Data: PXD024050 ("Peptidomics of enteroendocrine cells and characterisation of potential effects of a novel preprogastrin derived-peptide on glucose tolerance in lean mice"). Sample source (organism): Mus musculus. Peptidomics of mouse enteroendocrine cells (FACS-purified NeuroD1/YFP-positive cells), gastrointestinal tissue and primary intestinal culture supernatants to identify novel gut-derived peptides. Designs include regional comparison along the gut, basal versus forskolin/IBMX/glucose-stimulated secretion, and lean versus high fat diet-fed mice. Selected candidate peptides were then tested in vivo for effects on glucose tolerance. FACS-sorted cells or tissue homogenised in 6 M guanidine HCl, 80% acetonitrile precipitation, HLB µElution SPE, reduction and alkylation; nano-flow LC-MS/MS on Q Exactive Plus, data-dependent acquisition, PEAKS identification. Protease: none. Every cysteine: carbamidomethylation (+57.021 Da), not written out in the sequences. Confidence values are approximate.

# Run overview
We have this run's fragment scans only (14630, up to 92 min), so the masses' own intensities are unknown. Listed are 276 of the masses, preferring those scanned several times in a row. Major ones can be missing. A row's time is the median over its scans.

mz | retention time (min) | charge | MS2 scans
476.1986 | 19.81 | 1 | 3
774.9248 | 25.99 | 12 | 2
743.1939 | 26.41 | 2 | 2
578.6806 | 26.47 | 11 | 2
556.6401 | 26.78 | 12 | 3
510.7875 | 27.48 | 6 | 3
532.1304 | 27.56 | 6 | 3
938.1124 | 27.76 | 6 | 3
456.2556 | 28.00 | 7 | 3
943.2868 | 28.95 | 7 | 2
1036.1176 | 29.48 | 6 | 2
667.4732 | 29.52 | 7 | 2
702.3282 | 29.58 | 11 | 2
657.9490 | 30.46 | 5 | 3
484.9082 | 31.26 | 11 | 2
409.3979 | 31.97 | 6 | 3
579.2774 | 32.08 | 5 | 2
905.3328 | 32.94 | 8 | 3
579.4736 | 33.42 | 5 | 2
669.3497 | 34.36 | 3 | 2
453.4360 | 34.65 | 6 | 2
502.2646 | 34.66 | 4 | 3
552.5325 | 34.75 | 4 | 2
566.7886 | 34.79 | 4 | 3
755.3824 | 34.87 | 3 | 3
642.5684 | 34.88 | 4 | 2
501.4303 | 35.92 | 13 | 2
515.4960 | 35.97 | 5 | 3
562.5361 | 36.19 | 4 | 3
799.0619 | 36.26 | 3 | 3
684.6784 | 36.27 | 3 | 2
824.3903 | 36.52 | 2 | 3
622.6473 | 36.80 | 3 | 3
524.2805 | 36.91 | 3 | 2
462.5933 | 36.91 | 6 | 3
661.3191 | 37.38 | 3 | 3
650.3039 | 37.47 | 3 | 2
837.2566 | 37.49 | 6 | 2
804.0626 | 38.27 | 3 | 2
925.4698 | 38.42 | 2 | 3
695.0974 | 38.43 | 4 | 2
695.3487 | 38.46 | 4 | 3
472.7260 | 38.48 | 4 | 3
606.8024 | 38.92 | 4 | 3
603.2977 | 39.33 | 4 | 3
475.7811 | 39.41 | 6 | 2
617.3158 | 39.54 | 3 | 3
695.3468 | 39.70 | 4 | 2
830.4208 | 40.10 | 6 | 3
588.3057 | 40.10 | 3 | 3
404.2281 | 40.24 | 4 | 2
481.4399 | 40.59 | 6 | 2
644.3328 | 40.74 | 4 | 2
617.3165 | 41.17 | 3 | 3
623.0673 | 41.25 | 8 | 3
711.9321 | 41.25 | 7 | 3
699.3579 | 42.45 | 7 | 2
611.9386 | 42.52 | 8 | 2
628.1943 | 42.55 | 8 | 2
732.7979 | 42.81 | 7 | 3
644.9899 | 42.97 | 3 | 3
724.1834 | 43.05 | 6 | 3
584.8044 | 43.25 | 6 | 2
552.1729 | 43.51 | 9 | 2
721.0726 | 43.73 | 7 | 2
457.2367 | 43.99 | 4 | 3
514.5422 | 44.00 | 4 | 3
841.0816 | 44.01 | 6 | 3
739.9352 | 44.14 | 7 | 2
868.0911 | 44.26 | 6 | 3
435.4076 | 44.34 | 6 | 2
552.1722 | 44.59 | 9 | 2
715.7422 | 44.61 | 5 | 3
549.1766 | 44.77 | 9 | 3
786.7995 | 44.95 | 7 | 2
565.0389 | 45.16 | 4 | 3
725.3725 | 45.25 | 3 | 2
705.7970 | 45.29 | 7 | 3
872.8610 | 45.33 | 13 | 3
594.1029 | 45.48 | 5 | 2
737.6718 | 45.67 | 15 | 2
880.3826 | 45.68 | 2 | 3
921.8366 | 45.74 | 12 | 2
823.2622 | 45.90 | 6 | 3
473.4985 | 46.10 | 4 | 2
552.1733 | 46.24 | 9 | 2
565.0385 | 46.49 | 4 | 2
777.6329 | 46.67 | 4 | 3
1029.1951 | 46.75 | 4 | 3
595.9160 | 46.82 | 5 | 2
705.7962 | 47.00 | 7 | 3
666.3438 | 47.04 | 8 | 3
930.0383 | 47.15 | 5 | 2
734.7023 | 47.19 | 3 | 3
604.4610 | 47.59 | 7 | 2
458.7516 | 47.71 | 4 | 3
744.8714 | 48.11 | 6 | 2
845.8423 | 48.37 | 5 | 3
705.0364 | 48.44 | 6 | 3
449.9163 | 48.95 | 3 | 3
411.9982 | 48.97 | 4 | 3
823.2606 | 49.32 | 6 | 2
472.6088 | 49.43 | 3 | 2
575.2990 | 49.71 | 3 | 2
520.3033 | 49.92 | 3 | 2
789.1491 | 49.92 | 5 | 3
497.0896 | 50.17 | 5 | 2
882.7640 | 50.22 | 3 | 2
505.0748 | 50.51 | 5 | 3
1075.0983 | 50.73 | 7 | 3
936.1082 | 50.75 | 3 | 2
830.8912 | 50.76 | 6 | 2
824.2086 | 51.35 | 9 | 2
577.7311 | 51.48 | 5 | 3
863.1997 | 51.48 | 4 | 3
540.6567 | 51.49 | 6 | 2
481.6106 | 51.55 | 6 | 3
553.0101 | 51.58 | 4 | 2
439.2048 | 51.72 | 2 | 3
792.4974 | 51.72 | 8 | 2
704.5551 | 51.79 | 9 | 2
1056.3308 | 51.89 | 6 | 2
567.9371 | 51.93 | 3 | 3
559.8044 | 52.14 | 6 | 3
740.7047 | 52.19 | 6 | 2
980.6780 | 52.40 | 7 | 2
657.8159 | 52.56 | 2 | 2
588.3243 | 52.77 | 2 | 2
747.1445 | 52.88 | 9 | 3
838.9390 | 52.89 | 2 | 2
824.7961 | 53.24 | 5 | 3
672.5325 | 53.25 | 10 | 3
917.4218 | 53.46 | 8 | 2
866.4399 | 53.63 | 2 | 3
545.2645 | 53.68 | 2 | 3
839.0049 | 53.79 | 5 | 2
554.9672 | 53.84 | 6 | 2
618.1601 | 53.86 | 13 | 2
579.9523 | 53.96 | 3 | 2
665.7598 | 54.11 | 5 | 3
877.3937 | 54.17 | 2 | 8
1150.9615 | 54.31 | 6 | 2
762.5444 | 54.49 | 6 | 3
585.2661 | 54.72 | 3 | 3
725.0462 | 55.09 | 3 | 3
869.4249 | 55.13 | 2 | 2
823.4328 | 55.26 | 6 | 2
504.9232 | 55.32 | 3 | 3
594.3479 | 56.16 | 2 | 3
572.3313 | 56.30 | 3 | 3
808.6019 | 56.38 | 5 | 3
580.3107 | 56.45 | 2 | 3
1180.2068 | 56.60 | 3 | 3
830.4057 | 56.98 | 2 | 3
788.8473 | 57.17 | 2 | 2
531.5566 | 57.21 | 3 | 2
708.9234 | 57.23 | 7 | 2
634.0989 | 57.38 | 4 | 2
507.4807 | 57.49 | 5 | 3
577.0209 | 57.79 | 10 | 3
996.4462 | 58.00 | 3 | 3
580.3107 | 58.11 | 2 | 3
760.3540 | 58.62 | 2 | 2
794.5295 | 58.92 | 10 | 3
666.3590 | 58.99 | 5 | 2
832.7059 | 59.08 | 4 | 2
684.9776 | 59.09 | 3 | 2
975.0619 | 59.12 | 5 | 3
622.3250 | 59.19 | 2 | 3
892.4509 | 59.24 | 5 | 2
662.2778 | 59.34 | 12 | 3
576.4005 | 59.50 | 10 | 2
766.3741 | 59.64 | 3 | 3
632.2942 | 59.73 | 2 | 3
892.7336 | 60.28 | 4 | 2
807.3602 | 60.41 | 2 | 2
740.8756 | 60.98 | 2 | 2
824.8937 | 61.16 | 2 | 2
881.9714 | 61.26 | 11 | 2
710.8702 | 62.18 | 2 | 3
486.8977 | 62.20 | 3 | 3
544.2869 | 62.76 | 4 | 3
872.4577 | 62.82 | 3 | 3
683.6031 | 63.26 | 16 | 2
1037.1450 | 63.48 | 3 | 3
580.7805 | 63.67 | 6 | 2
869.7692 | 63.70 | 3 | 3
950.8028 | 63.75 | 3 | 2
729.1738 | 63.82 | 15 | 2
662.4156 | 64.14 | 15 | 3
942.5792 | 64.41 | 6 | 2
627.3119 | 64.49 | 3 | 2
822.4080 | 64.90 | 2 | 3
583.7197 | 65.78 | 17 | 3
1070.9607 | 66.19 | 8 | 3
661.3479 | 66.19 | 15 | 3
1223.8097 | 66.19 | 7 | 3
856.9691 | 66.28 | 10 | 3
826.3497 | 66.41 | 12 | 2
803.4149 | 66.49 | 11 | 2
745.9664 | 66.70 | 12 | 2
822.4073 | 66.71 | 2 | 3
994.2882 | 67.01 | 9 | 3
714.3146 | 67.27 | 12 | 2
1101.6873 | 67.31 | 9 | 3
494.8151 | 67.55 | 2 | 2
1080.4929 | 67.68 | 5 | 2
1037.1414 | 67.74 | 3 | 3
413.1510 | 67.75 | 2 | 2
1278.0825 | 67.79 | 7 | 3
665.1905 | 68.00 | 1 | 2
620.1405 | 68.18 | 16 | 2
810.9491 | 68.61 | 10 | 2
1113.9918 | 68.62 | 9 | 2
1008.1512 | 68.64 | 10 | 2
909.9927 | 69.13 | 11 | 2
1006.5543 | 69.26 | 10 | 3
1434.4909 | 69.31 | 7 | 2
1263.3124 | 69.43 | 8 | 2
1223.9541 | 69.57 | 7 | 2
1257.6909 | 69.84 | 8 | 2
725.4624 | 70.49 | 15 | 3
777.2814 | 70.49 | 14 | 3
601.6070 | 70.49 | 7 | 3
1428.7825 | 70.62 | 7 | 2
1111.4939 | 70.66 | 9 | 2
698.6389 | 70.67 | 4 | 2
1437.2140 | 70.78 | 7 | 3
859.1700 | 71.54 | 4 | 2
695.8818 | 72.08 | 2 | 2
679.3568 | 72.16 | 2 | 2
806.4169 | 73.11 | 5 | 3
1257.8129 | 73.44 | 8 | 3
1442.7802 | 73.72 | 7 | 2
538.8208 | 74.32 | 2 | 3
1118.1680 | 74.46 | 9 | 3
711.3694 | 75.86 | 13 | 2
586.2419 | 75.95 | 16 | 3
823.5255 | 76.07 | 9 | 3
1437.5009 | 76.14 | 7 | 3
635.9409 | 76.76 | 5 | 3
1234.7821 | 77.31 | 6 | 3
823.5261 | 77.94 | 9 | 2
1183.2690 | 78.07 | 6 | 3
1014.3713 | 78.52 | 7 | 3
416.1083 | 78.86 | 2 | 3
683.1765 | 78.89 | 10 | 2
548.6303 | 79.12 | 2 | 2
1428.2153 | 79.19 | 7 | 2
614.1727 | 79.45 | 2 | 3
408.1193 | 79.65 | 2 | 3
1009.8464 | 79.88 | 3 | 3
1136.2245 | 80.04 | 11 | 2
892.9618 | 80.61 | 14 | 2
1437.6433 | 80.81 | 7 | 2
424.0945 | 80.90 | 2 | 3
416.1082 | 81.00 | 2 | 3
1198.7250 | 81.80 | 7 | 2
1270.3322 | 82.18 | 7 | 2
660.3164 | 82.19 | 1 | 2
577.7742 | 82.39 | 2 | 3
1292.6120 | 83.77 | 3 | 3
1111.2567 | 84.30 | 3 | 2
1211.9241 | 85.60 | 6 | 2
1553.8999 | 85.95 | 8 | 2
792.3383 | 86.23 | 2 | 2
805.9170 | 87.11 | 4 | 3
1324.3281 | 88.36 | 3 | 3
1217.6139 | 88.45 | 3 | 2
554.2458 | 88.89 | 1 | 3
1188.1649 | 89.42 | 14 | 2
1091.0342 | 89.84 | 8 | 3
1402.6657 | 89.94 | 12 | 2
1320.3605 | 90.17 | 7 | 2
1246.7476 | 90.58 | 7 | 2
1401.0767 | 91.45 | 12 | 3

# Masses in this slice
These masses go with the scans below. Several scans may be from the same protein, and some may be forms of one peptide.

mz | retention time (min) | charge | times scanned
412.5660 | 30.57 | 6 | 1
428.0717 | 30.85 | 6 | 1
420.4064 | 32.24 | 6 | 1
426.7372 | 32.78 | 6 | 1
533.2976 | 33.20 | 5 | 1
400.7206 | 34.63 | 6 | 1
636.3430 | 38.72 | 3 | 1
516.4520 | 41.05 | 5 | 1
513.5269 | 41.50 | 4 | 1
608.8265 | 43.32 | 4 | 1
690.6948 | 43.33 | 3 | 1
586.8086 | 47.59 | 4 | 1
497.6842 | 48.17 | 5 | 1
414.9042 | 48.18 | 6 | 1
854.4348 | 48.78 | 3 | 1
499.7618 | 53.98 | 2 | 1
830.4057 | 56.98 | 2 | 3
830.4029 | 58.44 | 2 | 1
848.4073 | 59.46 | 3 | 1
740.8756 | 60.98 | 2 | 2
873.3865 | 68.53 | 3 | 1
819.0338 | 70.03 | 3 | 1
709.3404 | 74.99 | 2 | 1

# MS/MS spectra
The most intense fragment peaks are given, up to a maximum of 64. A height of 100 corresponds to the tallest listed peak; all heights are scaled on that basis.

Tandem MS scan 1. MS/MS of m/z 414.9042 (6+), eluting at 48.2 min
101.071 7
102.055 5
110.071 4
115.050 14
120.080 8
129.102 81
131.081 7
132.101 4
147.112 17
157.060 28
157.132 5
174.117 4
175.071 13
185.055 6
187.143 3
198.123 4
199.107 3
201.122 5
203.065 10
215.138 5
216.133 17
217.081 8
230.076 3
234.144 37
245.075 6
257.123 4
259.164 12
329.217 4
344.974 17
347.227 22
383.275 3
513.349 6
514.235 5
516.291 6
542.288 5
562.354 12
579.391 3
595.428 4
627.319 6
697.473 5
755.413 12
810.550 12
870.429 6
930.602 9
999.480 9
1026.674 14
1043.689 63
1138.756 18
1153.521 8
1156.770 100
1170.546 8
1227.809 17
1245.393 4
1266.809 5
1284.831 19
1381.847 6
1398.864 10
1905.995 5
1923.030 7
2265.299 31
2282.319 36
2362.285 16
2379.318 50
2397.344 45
Explained peaks: 147.112 (y1), 234.144 (y2), 347.227 (y3), 174.117 (y3 2+), 562.354 (y5), 930.602 (y8), 1043.689 (y9), 1156.770 (y10), 1227.809 (y11), 1284.831 (y12), 1398.864 (y13), 2282.319 (y20), 2397.344 (y21), 203.065 (b2), 1923.030 (b17), 129.102 (y1-H2O), 216.133 (y2-H2O), 329.217 (y3-H2O), 1138.756 (y10-H2O), 1266.809 (y12-H2O), 1381.847 (y13-NH3), 2265.299 (y20-NH3), 2379.318 (y21-H2O), 185.055 (b2-H2O), 1905.995 (b17-NH3), 175.071 (a2), 201.122 (internal IS), 217.081 (internal DE-CO), 230.076 (internal DN), 245.075 (internal DE), 383.275 (internal LIR), 514.235 (internal DNQR), 101.071 (immonium Q), 102.055 (immonium E)
Interpretation: SDNQRLKDENGALIRVISKLSK, 99%
Source protein: Protein phosphatase 1 regulatory subunit 12B (Ppp1r12b, Q8BG95)

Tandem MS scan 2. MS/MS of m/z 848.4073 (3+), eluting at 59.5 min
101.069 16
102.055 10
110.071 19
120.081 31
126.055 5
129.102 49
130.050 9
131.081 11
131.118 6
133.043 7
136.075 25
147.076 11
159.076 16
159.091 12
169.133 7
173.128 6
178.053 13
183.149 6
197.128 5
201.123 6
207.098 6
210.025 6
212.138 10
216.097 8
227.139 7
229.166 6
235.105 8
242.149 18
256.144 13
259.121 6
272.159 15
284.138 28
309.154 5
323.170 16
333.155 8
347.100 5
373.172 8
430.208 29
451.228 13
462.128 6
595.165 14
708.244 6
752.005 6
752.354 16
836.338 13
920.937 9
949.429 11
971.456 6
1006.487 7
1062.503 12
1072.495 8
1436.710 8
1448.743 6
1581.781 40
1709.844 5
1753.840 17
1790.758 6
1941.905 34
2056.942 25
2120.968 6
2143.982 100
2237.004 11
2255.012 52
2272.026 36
Explained peaks: 595.165 (y5), 708.244 (y6), 836.338 (y7), 949.429 (y8), 1062.503 (y9), 1581.781 (y13), 1753.840 (y15), 920.937 (y16 2+), 1941.905 (y17), 971.456 (y17 2+), 2056.942 (y18), 2143.982 (y19), 1072.495 (y19 2+), 2272.026 (y20), 159.076 (b2), 272.159 (b3), 2255.012 (y20-NH3), 131.081 (a2), 173.128 (internal TV-CO), 201.123 (internal TV), 216.097 (internal QS), 242.149 (internal IQ), 347.100 (internal CGE), 462.128 (internal CGED), 102.055 (immonium E), 133.043 (immonium C(cam)), 136.075 (immonium Y)
Interpretation: SAIQSDTSGDYRTVLLKICGEDD, 90%
Source protein: Annexin A3 (Anxa3, O35639)

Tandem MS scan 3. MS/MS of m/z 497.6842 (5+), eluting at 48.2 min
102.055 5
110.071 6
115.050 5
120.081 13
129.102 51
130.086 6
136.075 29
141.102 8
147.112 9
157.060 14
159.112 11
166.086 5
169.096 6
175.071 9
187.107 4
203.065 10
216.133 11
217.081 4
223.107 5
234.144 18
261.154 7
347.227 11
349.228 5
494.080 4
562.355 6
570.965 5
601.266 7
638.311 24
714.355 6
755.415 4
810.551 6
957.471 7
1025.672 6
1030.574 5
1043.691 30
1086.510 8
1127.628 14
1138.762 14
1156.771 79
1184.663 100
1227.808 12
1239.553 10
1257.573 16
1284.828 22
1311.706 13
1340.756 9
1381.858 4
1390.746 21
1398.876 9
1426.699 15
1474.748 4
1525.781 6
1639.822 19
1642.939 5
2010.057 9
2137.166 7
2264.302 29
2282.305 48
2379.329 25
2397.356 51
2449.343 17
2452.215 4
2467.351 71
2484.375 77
The same neutral mass as scan 1, in a different charge state and at about the same time. Shared peaks include that scan's y5, y9, y10, y11, y12, y13, y20 and y21.
Explained peaks: 147.112 (y1), 234.144 (y2), 347.227 (y3), 159.112 (y4 3+), 562.355 (y5), 1043.691 (y9), 1156.771 (y10), 1227.808 (y11), 1284.828 (y12), 1398.876 (y13), 1642.939 (y15), 2282.305 (y20), 2397.356 (y21), 203.065 (b2), 601.266 (b5), 714.355 (b6), 957.471 (b8), 1086.510 (b9), 1257.573 (b11), 570.965 (b15 3+), 2010.057 (b18), 129.102 (y1-H2O), 130.086 (y1-NH3), 216.133 (y2-H2O), 1025.672 (y9-H2O), 1138.762 (y10-H2O), 1381.858 (y13-NH3), 2264.302 (y20-H2O), 2379.329 (y21-H2O), 1239.553 (b11-H2O), 175.071 (a2), 494.080 (precursor-H2O 5+), 2484.375 (precursor), 102.055 (immonium E)
Interpretation: SDNQRLKDENGALIRVISKLSK, 99%
Source protein: Protein phosphatase 1 regulatory subunit 12B (Ppp1r12b, Q8BG95)

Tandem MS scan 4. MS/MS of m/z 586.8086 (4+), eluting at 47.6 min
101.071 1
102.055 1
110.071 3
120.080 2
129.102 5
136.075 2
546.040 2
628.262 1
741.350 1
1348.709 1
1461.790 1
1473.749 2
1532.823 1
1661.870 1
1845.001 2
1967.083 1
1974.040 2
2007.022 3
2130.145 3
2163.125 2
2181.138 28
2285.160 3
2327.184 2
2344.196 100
Explained peaks: 1845.001 (y15), 1974.040 (y16), 2130.145 (y17), 628.262 (b5), 741.350 (b6), 2007.022 (b17), 2163.125 (b18), 1473.749 (y12-NH3), 1348.709 (b11-NH3), 1461.790 (b12-NH3), 1532.823 (b13-NH3), 1661.870 (b14-NH3), 2344.196 (precursor), 101.071 (immonium Q), 102.055 (immonium E), 136.075 (immonium Y)
Interpretation: [+42.0106]-GDREQLLQRARLAEQAERY, 90%
Source protein: 14-3-3 protein eta (Ywhah, P68510)

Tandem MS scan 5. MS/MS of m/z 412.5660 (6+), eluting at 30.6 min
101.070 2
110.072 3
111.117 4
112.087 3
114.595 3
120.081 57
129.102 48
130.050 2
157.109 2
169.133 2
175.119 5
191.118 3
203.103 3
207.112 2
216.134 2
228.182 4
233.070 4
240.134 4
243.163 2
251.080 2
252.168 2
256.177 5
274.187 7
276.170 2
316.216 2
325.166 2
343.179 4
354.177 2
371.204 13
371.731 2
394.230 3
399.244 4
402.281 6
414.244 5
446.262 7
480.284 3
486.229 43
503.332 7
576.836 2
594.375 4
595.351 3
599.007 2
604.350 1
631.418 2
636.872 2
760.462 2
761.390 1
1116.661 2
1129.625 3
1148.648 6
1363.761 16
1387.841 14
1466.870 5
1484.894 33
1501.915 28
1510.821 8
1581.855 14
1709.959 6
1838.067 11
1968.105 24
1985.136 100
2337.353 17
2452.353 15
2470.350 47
Explained peaks: 175.119 (y1), 274.187 (y2), 402.281 (y3), 503.332 (y4), 252.168 (y4 2+), 631.418 (y5), 316.216 (y5 2+), 760.462 (y6), 446.262 (y7 2+), 1148.648 (y9), 1363.761 (y11), 1510.821 (y12), 1581.855 (y13), 1709.959 (y14), 1838.067 (y15), 1985.136 (y16), 256.177 (b2), 371.204 (b3), 486.229 (b4), 761.390 (b6), 157.109 (y1-H2O), 243.163 (y4-H2O 2+), 371.731 (y6-H2O 2+), 1968.105 (y16-NH3), 120.081 (b2-NH3 2+), 354.177 (b3-NH3), 228.182 (a2), 2470.350 (precursor), 216.134 (internal SK), 276.170 (internal FK), 112.087 (immonium R-NH3)
Interpretation: RVDDFKKAFSKEKMEKTKVR, 99%
Source protein: Caveolae-associated protein 1 (Cavin1, O54724)

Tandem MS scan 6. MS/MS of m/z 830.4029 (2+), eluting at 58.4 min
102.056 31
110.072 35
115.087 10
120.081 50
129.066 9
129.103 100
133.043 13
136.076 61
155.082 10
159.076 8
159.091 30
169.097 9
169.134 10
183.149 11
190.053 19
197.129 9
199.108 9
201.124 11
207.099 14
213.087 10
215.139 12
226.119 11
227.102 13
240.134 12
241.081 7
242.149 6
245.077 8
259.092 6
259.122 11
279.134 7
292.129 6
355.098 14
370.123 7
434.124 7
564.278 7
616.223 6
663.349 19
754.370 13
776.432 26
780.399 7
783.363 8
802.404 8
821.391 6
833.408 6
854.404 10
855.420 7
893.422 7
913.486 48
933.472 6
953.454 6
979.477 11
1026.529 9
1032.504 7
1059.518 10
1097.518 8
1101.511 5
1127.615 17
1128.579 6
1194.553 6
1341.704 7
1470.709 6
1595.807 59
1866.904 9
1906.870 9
Explained peaks: 279.134 (y2), 564.278 (y4), 663.349 (y5), 776.432 (y6), 913.486 (y7), 1127.615 (y9), 1341.704 (y11), 190.053 (b1), 434.124 (b3), 370.123 (b3-CH4SO), 616.223 (b5-H2O), 933.472 (b8-CH4SO), 821.391 (precursor-H2O 2+), 102.056 (immonium E), 110.072 (immonium H), 136.076 (immonium Y)
Interpretation: [+42.0106]-M[+15.9949]EDVTLHIVERPY, 99%
Source protein: Caveolae-associated protein 1 (Cavin1, O54724)

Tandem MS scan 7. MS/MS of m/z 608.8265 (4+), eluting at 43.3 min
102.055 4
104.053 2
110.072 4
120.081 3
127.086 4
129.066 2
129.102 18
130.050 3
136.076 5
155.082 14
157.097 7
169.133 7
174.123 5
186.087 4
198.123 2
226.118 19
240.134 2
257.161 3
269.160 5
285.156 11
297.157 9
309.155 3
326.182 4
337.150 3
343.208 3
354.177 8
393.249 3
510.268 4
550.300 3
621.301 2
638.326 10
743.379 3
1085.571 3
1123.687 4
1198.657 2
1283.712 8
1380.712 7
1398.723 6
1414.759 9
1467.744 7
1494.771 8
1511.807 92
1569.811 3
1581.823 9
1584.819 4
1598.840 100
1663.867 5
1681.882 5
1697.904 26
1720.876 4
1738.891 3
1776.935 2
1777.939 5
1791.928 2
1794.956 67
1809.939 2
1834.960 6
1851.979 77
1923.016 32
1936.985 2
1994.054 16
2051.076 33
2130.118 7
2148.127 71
Explained peaks: 1123.687 (y9), 1283.712 (y10), 1414.759 (y11), 1511.807 (y12), 1598.840 (y13), 1697.904 (y14), 1794.956 (y15), 1851.979 (y16), 1923.016 (y17), 1994.054 (y18), 2051.076 (y19), 2148.127 (y20), 157.097 (b2), 285.156 (b3), 510.268 (b6), 638.326 (b8), 1494.771 (y12-NH3), 1581.823 (y13-NH3), 1776.935 (y15-H2O), 1777.939 (y15-NH3), 1834.960 (y16-NH3), 2130.118 (y20-H2O), 621.301 (b8-NH3), 129.102 (a2), 257.161 (a3), 127.086 (internal PG-CO), 129.066 (internal GA), 155.082 (internal PG), 186.087 (internal GQ), 198.123 (internal QP-CO), 226.118 (internal QP), 297.157 (internal PGAA), 354.177 (internal QPGA), 104.053 (immonium M), 110.072 (immonium H), 120.081 (immonium F)
Interpretation: VGQPGAAGPVSPMCPGRIRHFKI, 99%
Source protein: Alpha-2-HS-glycoprotein (Ahsg, P29699)

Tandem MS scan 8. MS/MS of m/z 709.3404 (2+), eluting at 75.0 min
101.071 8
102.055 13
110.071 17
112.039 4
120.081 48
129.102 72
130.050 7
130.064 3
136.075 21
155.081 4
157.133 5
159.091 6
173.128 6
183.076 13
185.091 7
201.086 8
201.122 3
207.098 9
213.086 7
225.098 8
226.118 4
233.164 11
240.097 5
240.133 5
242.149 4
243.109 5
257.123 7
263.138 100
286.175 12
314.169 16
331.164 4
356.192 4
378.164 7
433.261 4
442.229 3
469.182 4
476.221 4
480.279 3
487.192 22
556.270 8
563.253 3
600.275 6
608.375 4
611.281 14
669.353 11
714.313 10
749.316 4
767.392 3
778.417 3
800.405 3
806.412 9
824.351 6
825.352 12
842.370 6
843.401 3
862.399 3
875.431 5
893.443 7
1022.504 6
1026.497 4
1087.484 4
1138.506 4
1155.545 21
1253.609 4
Explained peaks: 263.138 (y2), 378.164 (y3), 749.316 (y6), 862.399 (y7), 130.050 (b1), 201.086 (b2), 314.169 (b3), 442.229 (b4), 556.270 (b5), 669.353 (b6), 806.412 (b7), 893.443 (b8), 1155.545 (b10), 1087.484 (y9-NH3), 183.076 (b2-H2O), 875.431 (b8-H2O), 1022.504 (b9-H2O), 1138.506 (b10-NH3), 102.055 (a1), 286.175 (a3), 778.417 (a7), 185.091 (internal DP-CO), 213.086 (internal DP), 225.098 (internal HS), 242.149 (internal IQ), 243.109 (internal QN), 356.192 (internal IQN), 487.192 (internal HSFD), 101.071 (immonium Q), 110.071 (immonium H), 120.081 (immonium F)
Interpretation: [+42.0106]-SAIQNLHSFDPF, 99%
Source protein: Eukaryotic translation initiation factor 1 (Eif1, P48024)

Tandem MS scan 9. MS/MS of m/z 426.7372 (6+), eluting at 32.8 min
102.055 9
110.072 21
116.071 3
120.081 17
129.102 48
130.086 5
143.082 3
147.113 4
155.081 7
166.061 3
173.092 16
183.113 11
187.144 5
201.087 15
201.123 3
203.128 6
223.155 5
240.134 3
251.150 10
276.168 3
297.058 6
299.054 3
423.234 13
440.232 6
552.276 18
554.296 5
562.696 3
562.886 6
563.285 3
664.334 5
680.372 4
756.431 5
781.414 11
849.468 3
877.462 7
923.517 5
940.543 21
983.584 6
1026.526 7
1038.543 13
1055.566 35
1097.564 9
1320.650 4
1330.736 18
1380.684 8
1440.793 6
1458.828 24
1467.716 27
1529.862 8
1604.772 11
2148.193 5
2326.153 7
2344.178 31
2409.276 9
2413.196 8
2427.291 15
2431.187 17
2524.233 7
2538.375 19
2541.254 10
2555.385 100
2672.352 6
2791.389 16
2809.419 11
Explained peaks: 147.113 (y1), 664.334 (y5), 440.232 (y7 2+), 1026.526 (y8), 1097.564 (y9), 940.543 (b8), 1055.566 (b9), 1330.736 (b11), 1458.828 (b12), 1529.862 (b13), 2409.276 (b20), 129.102 (y1-H2O), 130.086 (y1-NH3), 923.517 (b8-NH3), 1038.543 (b9-NH3), 756.431 (b13-H2O 2+), 2555.385 (precursor), 102.055 (immonium E), 120.081 (immonium F)
Interpretation: RSGLRRVDDFKKAFSKEKMEK, 90%
Source protein: Caveolae-associated protein 1 (Cavin1, O54724)

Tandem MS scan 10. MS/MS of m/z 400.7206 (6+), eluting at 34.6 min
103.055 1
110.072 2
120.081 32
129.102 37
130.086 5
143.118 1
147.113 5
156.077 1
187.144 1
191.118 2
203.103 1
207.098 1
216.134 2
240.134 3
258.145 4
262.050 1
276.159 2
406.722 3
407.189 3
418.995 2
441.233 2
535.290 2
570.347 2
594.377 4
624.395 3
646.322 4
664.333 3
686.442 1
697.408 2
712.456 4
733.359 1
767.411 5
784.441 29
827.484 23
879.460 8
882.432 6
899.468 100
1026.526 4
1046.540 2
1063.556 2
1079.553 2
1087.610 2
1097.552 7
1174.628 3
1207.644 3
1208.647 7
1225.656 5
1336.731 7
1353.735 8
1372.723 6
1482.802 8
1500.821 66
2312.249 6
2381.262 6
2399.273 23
Compared with scan 9, the neutral mass is about 156.10 Da lighter. Recurring here: scan 9's y1, y5, y8 and y9. Moved by the same mass: scan 9's b8 to 784.441 (b7 here), b9 to 899.468 (b8 here), b11 to 1174.628 (b10 here).
Explained peaks: 147.113 (y1), 276.159 (y2), 535.290 (y4), 664.333 (y5), 879.460 (y7), 1026.526 (y8), 1097.552 (y9), 1225.656 (y10), 1500.821 (y12), 2312.249 (y19), 258.145 (b3), 570.347 (b5), 784.441 (b7), 899.468 (b8), 1046.540 (b9), 1174.628 (b10), 129.102 (y1-H2O), 130.086 (y1-NH3), 646.322 (y5-H2O), 1079.553 (y9-H2O), 1207.644 (y10-H2O), 1336.731 (y11-NH3), 1482.802 (y12-H2O), 240.134 (b3-H2O), 767.411 (b7-NH3), 882.432 (b8-NH3), 441.233 (b8-H2O 2+), 2399.273 (precursor), 216.134 (internal SK), 120.081 (immonium F)
Interpretation: SGLRRVDDFKKAFSKEKMEK, 99%
Source protein: Caveolae-associated protein 1 (Cavin1, O54724)

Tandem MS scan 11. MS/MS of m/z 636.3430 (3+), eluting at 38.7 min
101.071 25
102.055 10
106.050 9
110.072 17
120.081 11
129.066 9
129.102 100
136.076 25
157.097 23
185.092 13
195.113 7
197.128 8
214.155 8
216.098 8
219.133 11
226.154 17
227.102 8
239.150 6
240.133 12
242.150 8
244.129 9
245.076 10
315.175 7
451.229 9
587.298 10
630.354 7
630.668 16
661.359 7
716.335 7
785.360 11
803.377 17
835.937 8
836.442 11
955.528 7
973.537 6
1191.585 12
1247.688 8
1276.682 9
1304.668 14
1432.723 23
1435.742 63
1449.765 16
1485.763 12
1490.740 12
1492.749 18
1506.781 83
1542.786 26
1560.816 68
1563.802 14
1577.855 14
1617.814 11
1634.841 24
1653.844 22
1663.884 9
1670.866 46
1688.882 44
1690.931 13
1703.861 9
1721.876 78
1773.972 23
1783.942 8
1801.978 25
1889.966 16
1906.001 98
Explained peaks: 106.050 (y1), 219.133 (y2), 1663.884 (y14), 244.129 (b2), 587.298 (b5), 716.335 (b6), 803.377 (b7), 1191.585 (b10), 1304.668 (b11), 1432.723 (b12), 1560.816 (b13), 1688.882 (b14), 1801.978 (b15), 227.102 (b2-NH3), 785.360 (b7-H2O), 1670.866 (b14-H2O), 835.937 (b14-H2O 2+), 836.442 (b14-NH3 2+), 1783.942 (b15-H2O), 1276.682 (a11), 1773.972 (a15), 630.668 (precursor-NH3 3+), 630.354 (internal PKYIQ), 101.071 (immonium Q), 102.055 (immonium E), 136.076 (immonium Y)
Interpretation: KDELTESPKYIQKQIS, 99%
Source protein: SERPINE1 mRNA-binding protein 1 (Serbp1, Q9CY58)

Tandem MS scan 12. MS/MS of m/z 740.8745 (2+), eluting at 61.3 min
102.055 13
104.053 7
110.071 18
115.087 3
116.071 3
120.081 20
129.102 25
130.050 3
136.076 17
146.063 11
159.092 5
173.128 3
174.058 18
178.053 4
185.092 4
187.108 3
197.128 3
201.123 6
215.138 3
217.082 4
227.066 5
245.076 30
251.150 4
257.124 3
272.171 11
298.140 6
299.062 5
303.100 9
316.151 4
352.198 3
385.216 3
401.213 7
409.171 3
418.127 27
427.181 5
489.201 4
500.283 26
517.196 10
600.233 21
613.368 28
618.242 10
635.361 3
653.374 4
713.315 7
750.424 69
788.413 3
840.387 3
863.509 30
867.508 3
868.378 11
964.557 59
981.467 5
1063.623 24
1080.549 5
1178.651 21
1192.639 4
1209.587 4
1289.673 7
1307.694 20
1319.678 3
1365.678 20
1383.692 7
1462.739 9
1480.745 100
Explained peaks: 116.071 (y1), 272.171 (y2), 401.213 (y3), 500.283 (y4), 613.368 (y5), 750.424 (y6), 863.509 (y7), 964.557 (y8), 1063.623 (y9), 1178.651 (y10), 1307.694 (y11), 174.058 (b1), 303.100 (b2), 418.127 (b3), 517.196 (b4), 618.242 (b5), 868.378 (b7), 981.467 (b8), 1209.587 (b10), 1365.678 (b11), 1289.673 (y11-H2O), 600.233 (b5-H2O), 713.315 (b6-H2O), 146.063 (a1), 489.201 (a4), 840.387 (a7), 1480.745 (precursor), 173.128 (internal VT-CO), 197.128 (internal TL-H2O), 201.123 (internal VT), 215.138 (internal TL), 217.082 (internal ED-CO), 227.066 (internal ED-H2O), 245.076 (internal ED), 251.150 (internal LH), 298.140 (internal DVT-H2O), 316.151 (internal DVT), 352.198 (internal TLH), 385.216 (internal VER), 102.055 (immonium E), 104.053 (immonium M), 110.071 (immonium H)
Interpretation: [+42.0106]-MEDVTLHIVERP, 99%
Source protein: Caveolae-associated protein 1 (Cavin1, O54724)

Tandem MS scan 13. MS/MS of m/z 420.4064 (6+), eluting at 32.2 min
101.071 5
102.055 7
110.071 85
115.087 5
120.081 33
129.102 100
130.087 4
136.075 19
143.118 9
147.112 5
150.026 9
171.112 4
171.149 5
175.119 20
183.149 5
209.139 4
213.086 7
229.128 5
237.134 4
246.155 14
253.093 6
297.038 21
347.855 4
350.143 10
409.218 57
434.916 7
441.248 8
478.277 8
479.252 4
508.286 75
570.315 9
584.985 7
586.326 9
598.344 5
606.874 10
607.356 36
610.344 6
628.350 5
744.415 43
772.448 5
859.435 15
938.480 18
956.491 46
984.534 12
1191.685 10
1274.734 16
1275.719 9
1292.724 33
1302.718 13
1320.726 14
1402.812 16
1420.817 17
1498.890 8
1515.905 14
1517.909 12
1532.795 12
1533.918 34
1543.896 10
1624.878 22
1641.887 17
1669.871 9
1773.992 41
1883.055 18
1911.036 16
Explained peaks: 175.119 (y1), 246.155 (y2), 409.218 (y3), 508.286 (y4), 607.356 (y5), 744.415 (y6), 859.435 (y7), 956.491 (y8), 1773.992 (b15), 1911.036 (b16), 229.128 (y2-NH3), 938.480 (y8-H2O), 1543.896 (b13-H2O), 772.448 (b13-H2O 2+), 1883.055 (a16), 209.139 (internal HV-CO), 213.086 (internal PD), 237.134 (internal HV), 253.093 (internal DH), 350.143 (internal PDH), 110.071 (immonium H), 120.081 (immonium F), 136.075 (immonium Y)
Interpretation: LKTSRDKLRKSFTPDHVVYAR, 90%
Source protein: Caveolae-associated protein 1 (Cavin1, O54724)

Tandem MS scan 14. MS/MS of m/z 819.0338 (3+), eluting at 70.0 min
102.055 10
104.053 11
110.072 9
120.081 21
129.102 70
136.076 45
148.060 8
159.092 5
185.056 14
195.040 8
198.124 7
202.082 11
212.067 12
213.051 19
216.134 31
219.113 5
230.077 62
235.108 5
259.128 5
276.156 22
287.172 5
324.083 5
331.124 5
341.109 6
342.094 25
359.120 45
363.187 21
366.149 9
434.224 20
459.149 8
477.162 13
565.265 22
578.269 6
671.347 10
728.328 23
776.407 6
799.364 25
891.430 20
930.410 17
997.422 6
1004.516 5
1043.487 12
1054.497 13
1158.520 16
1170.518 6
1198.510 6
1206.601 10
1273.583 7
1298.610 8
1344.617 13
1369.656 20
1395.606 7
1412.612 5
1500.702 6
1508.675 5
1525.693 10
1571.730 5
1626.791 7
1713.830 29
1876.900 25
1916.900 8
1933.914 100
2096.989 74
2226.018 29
Explained peaks: 148.060 (y1), 276.156 (y2), 363.187 (y3), 434.224 (y4), 565.265 (y5), 728.328 (y6), 799.364 (y7), 930.410 (y8), 1043.487 (y9), 1158.520 (y10), 1626.791 (y14), 1713.830 (y15), 1876.900 (y16), 1933.914 (y17), 2096.989 (y18), 2226.018 (y19), 230.077 (b2), 359.120 (b3), 1198.510 (b10), 1412.612 (b12), 1525.693 (b13), 259.128 (y2-NH3), 1916.900 (y17-NH3), 212.067 (b2-H2O), 213.051 (b2-NH3), 341.109 (b3-H2O), 342.094 (b3-NH3), 1508.675 (b13-NH3), 202.082 (a2), 331.124 (a3), 1170.518 (a10), 198.124 (internal SK-H2O), 216.134 (internal SK), 235.108 (internal AY), 287.172 (internal ASK), 366.149 (internal MAY), 102.055 (immonium E), 104.053 (immonium M), 136.076 (immonium Y)
Interpretation: DNEYGYSNRVVDLMAYMASKE, 99%
Source protein: Glyceraldehyde-3-phosphate dehydrogenase (Gapdh, P16858)

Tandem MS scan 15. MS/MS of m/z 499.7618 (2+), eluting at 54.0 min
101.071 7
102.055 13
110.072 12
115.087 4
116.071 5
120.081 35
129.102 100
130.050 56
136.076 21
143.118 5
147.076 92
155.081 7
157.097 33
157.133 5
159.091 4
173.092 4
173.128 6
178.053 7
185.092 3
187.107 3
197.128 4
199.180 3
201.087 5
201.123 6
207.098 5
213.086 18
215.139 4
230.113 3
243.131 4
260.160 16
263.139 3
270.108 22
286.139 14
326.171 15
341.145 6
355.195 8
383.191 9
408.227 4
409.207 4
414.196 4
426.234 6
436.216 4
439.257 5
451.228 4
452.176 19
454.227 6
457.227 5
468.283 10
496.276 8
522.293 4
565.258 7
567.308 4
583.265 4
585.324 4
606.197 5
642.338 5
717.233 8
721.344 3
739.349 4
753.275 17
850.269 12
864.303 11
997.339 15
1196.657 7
Explained peaks: 147.076 (y1), 260.160 (y2), 585.324 (y5), 642.338 (y6), 157.097 (b2), 286.139 (b3), 414.196 (b5), 739.349 (b8), 130.050 (y1-NH3), 243.131 (y2-NH3), 567.308 (y5-H2O), 721.344 (b8-H2O), 129.102 (a2), 155.081 (internal GP), 173.092 (internal EA-CO), 185.092 (internal PD-CO), 201.087 (internal EA), 213.086 (internal PD), 270.108 (internal GPD), 326.171 (internal PDL), 341.145 (internal AGPD), 383.191 (internal GPDL), 439.257 (internal PDLL), 101.071 (immonium Q), 102.055 (immonium E)
Interpretation: GVEAGPDLLQ, 85%

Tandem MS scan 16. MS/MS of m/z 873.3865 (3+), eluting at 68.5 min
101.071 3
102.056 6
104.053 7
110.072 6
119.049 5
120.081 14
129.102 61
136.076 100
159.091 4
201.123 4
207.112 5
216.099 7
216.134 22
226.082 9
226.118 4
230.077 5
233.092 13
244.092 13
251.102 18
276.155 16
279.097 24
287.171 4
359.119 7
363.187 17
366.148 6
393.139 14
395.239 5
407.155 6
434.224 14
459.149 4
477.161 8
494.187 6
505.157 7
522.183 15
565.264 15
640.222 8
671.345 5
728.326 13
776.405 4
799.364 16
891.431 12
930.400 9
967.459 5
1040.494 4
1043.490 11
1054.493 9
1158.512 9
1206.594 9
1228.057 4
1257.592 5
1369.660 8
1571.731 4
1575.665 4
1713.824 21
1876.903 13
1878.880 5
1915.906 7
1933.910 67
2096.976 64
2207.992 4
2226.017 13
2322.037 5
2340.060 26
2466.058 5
Against scan 14, the neutral mass is about 163.06 Da heavier. Shared peaks include scan 14's y8, y9, y10, y15, y16, y17, y18 and y19. Moved by the same mass: that scan's b2 to 393.139 (b3 here), b3 to 522.183 (b4 here), b12 to 1575.665 (b13 here).
Explained peaks: 276.155 (y2), 363.187 (y3), 434.224 (y4), 565.264 (y5), 728.326 (y6), 799.364 (y7), 930.400 (y8), 1043.490 (y9), 1158.512 (y10), 1257.592 (y11), 1713.824 (y15), 1876.903 (y16), 1933.910 (y17), 967.459 (y17 2+), 2096.976 (y18), 2226.017 (y19), 2340.060 (y20), 1228.057 (y21 2+), 279.097 (b2), 393.139 (b3), 522.183 (b4), 1575.665 (b13), 1915.906 (y17-H2O), 2207.992 (y19-H2O), 2322.037 (y20-H2O), 505.157 (b4-NH3), 251.102 (a2), 494.187 (a4), 216.099 (internal NE-CO), 216.134 (internal SK), 226.082 (internal NE-H2O), 230.077 (internal DN), 244.092 (internal NE), 287.171 (internal ASK), 359.119 (internal DNE), 366.148 (internal MAY), 407.155 (internal NEY), 102.056 (immonium E), 104.053 (immonium M), 136.076 (immonium Y)
Interpretation: YDNEYGYSNRVVDLMAYMASKE, 99%
Source protein: Glyceraldehyde-3-phosphate dehydrogenase (Gapdh, P16858)

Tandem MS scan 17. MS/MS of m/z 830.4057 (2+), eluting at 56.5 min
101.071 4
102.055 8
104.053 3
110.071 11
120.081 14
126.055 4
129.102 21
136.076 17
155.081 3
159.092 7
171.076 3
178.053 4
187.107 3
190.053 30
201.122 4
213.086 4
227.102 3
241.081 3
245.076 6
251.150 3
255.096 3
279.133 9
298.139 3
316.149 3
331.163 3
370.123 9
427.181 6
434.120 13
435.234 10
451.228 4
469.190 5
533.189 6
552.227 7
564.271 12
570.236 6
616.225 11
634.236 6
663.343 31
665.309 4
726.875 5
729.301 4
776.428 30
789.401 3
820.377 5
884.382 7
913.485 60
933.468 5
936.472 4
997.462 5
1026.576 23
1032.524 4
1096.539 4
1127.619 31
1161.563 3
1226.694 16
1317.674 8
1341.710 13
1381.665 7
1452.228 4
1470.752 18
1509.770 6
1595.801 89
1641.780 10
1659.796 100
The same precursor as scan 6, but 2 min earlier. Shared peaks include scan 6's b3, y2, y4, y5, y6, y7, y9 and y11.
Explained peaks: 279.133 (y2), 435.234 (y3), 564.271 (y4), 663.343 (y5), 776.428 (y6), 913.485 (y7), 1026.576 (y8), 1127.619 (y9), 1226.694 (y10), 1341.710 (y11), 1470.752 (y12), 190.053 (b1), 434.120 (b3), 533.189 (b4), 634.236 (b5), 884.382 (b7), 997.462 (b8), 1096.539 (b9), 1381.665 (b11), 726.875 (y12-H2O 2+), 255.096 (b2-CH4SO), 370.123 (b3-CH4SO), 469.190 (b4-CH4SO), 570.236 (b5-CH4SO), 616.225 (b5-H2O), 729.301 (b6-H2O), 820.377 (b7-CH4SO), 933.468 (b8-CH4SO), 1317.674 (b11-CH4SO), 1659.796 (precursor), 201.122 (internal VT), 245.076 (internal ED), 251.150 (internal LH), 298.139 (internal DVT-H2O), 316.149 (internal DVT), 102.055 (immonium E), 104.053 (immonium M), 110.071 (immonium H), 136.076 (immonium Y)
Interpretation: [+42.0106]-M[+15.9949]EDVTLHIVERPY, 99%
Source protein: Caveolae-associated protein 1 (Cavin1, O54724)

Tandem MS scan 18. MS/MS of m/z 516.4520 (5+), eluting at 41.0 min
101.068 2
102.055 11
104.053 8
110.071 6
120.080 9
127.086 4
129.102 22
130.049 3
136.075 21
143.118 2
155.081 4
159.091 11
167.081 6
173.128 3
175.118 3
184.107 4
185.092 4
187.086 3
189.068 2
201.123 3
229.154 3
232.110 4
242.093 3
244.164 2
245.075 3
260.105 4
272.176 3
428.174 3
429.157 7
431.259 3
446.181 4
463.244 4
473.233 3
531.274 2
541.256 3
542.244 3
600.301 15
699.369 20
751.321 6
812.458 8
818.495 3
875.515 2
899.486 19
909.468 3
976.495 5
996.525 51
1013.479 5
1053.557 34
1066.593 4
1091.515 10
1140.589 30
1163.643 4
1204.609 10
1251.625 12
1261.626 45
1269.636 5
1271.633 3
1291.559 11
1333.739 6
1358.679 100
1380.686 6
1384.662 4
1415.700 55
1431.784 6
Explained peaks: 463.244 (y3), 600.301 (y4), 699.369 (y5), 812.458 (y6), 899.486 (y7), 1053.557 (y9), 1140.589 (y10), 1269.636 (y11), 1384.662 (y12), 260.105 (b2), 446.181 (b3), 1251.625 (y11-H2O), 242.093 (b2-H2O), 428.174 (b3-H2O), 429.157 (b3-NH3), 541.256 (b4-H2O), 542.244 (b4-NH3), 1013.479 (b8-H2O), 1291.559 (b10-H2O), 232.110 (a2), 127.086 (internal GP-CO), 155.081 (internal GP), 167.081 (internal PS-H2O), 173.128 (internal IS-CO), 185.092 (internal PS), 201.123 (internal IS), 245.075 (internal DE), 473.233 (internal SKQE), 102.055 (immonium E), 104.053 (immonium M), 110.071 (immonium H), 136.075 (immonium Y), 159.091 (immonium W)
Interpretation: QMWISKQEYDESGPSIVHRKC, 99%
Source protein: Actin, cytoplasmic 2 (Actg1, P63260) (or a close relative)

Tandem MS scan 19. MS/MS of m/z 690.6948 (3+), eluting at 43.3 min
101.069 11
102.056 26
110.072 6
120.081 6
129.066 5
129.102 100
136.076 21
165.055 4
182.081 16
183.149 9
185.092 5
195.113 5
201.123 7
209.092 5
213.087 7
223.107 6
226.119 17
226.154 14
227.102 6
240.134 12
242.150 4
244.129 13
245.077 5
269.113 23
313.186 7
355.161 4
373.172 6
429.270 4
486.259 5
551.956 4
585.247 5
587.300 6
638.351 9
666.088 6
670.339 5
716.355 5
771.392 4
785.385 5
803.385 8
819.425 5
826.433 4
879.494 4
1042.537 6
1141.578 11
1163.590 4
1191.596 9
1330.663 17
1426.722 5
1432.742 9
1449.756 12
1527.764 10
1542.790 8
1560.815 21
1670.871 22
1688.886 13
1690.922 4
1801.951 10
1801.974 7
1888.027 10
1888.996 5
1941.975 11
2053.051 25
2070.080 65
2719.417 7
Against scan 11, this peptide measures about 163.06 Da heavier. Shared peaks include that scan's b2, b5, b7, b10, b12, b13, b14 and b15. Moved by the same mass: that scan's y1 to 269.113 (y2 here).
Explained peaks: 182.081 (y1), 269.113 (y2), 638.351 (y5), 879.494 (y7), 1941.975 (y16), 244.129 (b2), 373.172 (b3), 486.259 (b4), 587.300 (b5), 716.355 (b6), 803.385 (b7), 1191.596 (b10), 1432.742 (b12), 1560.815 (b13), 1688.886 (b14), 1801.974 (b15), 1888.996 (b16), 226.119 (b2-H2O), 227.102 (b2-NH3), 355.161 (b3-H2O), 1542.790 (b13-H2O), 1670.871 (b14-H2O), 1163.590 (a10), 2070.080 (precursor), 313.186 (internal SPK), 102.056 (immonium E), 136.076 (immonium Y)
Interpretation: KDELTESPKYIQKQISY, 99%
Source protein: SERPINE1 mRNA-binding protein 1 (Serbp1, Q9CY58)

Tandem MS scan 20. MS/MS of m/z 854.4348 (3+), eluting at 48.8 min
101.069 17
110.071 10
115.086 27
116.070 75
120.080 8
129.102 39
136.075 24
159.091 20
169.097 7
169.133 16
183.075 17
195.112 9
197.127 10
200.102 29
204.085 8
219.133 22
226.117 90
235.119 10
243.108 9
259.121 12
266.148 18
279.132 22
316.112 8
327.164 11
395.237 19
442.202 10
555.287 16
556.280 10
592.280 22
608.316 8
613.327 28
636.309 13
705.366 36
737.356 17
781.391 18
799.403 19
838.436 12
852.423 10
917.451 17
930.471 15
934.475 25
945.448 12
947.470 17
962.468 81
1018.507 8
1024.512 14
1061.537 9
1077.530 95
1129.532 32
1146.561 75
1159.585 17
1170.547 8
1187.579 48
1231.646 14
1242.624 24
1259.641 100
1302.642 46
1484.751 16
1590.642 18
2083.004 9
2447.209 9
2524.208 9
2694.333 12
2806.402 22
Explained peaks: 116.070 (y1), 279.132 (y2), 852.423 (y7), 1077.530 (y9), 1302.642 (y11), 200.102 (b2), 442.202 (b4), 555.287 (b5), 917.451 (b8), 1018.507 (b9), 1146.561 (b10), 1259.641 (b11), 1484.751 (b13), 962.468 (y8-H2O), 1187.579 (y10-H2O), 183.075 (b2-NH3), 1129.532 (b10-NH3), 1242.624 (b11-NH3), 947.470 (b17-H2O 2+), 1231.646 (a11), 226.117 (internal PQ), 235.119 (internal PH), 243.108 (internal QN), 327.164 (internal PQT), 592.280 (internal PHQTQ), 613.327 (internal PQTTGK), 705.366 (internal PHQTQI), 110.071 (immonium H), 136.075 (immonium Y), 159.091 (immonium W)
Interpretation: AQQNLPHQTQIPQPQTTGKWYP, 99%
Source protein: Epsilon-sarcoglycan (Sgce, O70258)

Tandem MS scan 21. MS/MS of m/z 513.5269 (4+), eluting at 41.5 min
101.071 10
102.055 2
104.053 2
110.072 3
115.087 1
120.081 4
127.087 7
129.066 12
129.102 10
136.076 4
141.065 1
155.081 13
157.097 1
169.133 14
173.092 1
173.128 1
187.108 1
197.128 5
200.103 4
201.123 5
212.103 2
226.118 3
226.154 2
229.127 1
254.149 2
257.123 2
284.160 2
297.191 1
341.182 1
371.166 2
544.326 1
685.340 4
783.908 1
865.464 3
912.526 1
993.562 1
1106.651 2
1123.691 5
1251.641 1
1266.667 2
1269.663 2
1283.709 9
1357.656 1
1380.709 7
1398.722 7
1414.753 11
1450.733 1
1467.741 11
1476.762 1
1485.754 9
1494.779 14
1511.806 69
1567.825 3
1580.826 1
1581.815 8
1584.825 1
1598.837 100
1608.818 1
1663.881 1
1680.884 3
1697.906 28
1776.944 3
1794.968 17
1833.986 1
Compared with scan 7, this peptide measures about 381.20 Da lighter. Shared peaks include scan 7's y9, y10, y11, y12, y13, y14 and y15. Shifted by that mass: that scan's b6 to 129.066 (b2 here), b8 to 257.123 (b4 here).
Explained peaks: 544.326 (y4), 1123.691 (y9), 1283.709 (y10), 1414.753 (y11), 1511.806 (y12), 1598.837 (y13), 1697.906 (y14), 1794.968 (y15), 129.066 (b2), 200.103 (b3), 257.123 (b4), 1106.651 (y9-NH3), 1494.779 (y12-NH3), 1580.826 (y13-H2O), 1581.815 (y13-NH3), 1680.884 (y14-NH3), 1776.944 (y15-H2O), 1833.986 (y16-H2O), 101.071 (a2), 229.127 (a4), 127.087 (internal GP-CO), 155.081 (internal GP), 169.133 (internal PV-CO), 187.108 (internal VS), 197.128 (internal PV), 226.118 (internal AGP), 254.149 (internal GPV), 284.160 (internal PVS), 341.182 (internal GPVS), 104.053 (immonium M), 110.072 (immonium H), 120.081 (immonium F)
Interpretation: GAAGPVSPMCPGRIRHFKI, 99%
Source protein: Alpha-2-HS-glycoprotein (Ahsg, P29699)

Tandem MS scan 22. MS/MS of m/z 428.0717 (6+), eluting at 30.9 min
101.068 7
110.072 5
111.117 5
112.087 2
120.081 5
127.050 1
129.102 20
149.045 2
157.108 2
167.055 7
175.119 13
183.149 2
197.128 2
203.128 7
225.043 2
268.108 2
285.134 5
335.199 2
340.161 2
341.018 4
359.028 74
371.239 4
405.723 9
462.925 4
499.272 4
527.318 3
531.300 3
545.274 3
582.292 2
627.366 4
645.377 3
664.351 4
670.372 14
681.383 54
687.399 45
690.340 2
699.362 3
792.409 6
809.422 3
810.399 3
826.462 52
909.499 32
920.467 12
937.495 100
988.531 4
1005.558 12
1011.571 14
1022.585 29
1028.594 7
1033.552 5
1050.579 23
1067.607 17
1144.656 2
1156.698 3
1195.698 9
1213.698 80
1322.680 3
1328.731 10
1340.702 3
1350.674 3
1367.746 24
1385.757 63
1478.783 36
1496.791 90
Explained peaks: 175.119 (y1), 531.300 (y4), 687.399 (y5), 1028.594 (y8), 1156.698 (y9), 1213.698 (y10), 1328.731 (y11), 1385.757 (y12), 681.383 (b6), 809.422 (b7), 937.495 (b8), 1050.579 (b9), 1350.674 (b12), 157.108 (y1-H2O), 670.372 (y5-NH3), 335.199 (y5-H2O 2+), 1011.571 (y8-NH3), 1195.698 (y10-H2O), 1367.746 (y12-H2O), 1496.791 (y13-NH3), 664.351 (b6-NH3), 792.409 (b7-NH3), 920.467 (b8-NH3), 1033.552 (b9-NH3), 129.102 (a2), 909.499 (a8), 1022.585 (a9), 499.272 (internal DRRA), 112.087 (immonium R-NH3)
Interpretation: VGRRPDQQLQGDGKLIDRRAER, 99%
Source protein: SERPINE1 mRNA-binding protein 1 (Serbp1, Q9CY58)

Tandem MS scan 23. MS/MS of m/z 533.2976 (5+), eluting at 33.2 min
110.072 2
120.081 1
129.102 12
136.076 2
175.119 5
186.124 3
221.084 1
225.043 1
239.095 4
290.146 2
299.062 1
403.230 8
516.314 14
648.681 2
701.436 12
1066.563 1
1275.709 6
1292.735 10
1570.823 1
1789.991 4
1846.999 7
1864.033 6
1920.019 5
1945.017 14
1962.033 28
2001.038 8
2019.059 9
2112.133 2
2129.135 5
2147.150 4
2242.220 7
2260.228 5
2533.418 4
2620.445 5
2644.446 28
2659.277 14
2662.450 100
Explained peaks: 175.119 (y1), 290.146 (y2), 403.230 (y3), 516.314 (y4), 701.436 (y6), 2533.418 (y22), 1292.735 (b11), 1789.991 (b15), 1846.999 (b16), 1962.033 (b17), 2019.059 (b18), 2147.150 (b19), 2260.228 (b20), 1275.709 (b11-NH3), 1945.017 (b17-NH3), 2001.038 (b18-H2O), 2129.135 (b19-H2O), 2242.220 (b20-H2O), 2662.450 (precursor), 186.124 (internal GK)
Interpretation: EGIRRVGRRPDQQLQGDGKLIDR, 90%
Source protein: SERPINE1 mRNA-binding protein 1 (Serbp1, Q9CY58)

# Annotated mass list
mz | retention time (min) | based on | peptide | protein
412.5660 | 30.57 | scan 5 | RVDDFKKAFSKEKMEKTKVR | Cavin1
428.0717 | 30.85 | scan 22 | VGRRPDQQLQGDGKLIDRRAER | Serbp1
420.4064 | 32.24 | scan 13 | LKTSRDKLRKSFTPDHVVYAR | Cavin1
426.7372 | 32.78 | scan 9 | RSGLRRVDDFKKAFSKEKMEK | Cavin1
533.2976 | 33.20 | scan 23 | EGIRRVGRRPDQQLQGDGKLIDR | Serbp1
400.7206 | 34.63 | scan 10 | SGLRRVDDFKKAFSKEKMEK | Cavin1
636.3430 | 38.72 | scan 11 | KDELTESPKYIQKQIS | Serbp1
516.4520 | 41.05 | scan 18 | QMWISKQEYDESGPSIVHRKC | Actg1 (or a close relative)
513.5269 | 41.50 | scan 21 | GAAGPVSPMCPGRIRHFKI | Ahsg
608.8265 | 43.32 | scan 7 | VGQPGAAGPVSPMCPGRIRHFKI | Ahsg
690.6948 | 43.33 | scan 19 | KDELTESPKYIQKQISY | Serbp1
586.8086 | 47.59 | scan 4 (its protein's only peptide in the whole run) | [+42.0106]-GDREQLLQRARLAEQAERY | Ywhah (rests on one peptide)
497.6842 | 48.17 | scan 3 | SDNQRLKDENGALIRVISKLSK | Ppp1r12b
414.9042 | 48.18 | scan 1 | SDNQRLKDENGALIRVISKLSK | Ppp1r12b
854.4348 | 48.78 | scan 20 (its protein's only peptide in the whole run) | AQQNLPHQTQIPQPQTTGKWYP | Sgce (rests on one peptide)
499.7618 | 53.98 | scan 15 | GVEAGPDLLQ | -
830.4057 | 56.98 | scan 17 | [+42.0106]-M[+15.9949]EDVTLHIVERPY | Cavin1
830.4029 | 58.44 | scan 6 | [+42.0106]-M[+15.9949]EDVTLHIVERPY | Cavin1
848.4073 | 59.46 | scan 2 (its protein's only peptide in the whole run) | SAIQSDTSGDYRTVLLKICGEDD | Anxa3 (rests on one peptide)
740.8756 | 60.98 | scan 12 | [+42.0106]-MEDVTLHIVERP | Cavin1
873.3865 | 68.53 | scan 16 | YDNEYGYSNRVVDLMAYMASKE | Gapdh
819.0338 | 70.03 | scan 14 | DNEYGYSNRVVDLMAYMASKE | Gapdh
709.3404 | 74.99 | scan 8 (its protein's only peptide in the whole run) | [+42.0106]-SAIQNLHSFDPF | Eif1 (rests on one peptide)

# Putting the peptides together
- Scans 5, 6, 9, 10, 12, 13 and 17: 6 peptides of Caveolae-associated protein 1 (Cavin1, O54724). These scans cover residues 1-13, 225-249 and 292-312 of its 392 residues.
- Scans 7 and 21: 2 peptides of Alpha-2-HS-glycoprotein (Ahsg, P29699). These scans cover residues 323-345 of its 345 residues.
- Scans 11, 19, 22 and 23: 4 peptides of SERPINE1 mRNA-binding protein 1 (Serbp1, Q9CY58). These scans cover residues 104-130 and 228-244 of its 407 residues.
- Scans 14 and 16: 2 peptides of Glyceraldehyde-3-phosphate dehydrogenase (Gapdh, P16858). These scans cover residues 312-333 of its 333 residues.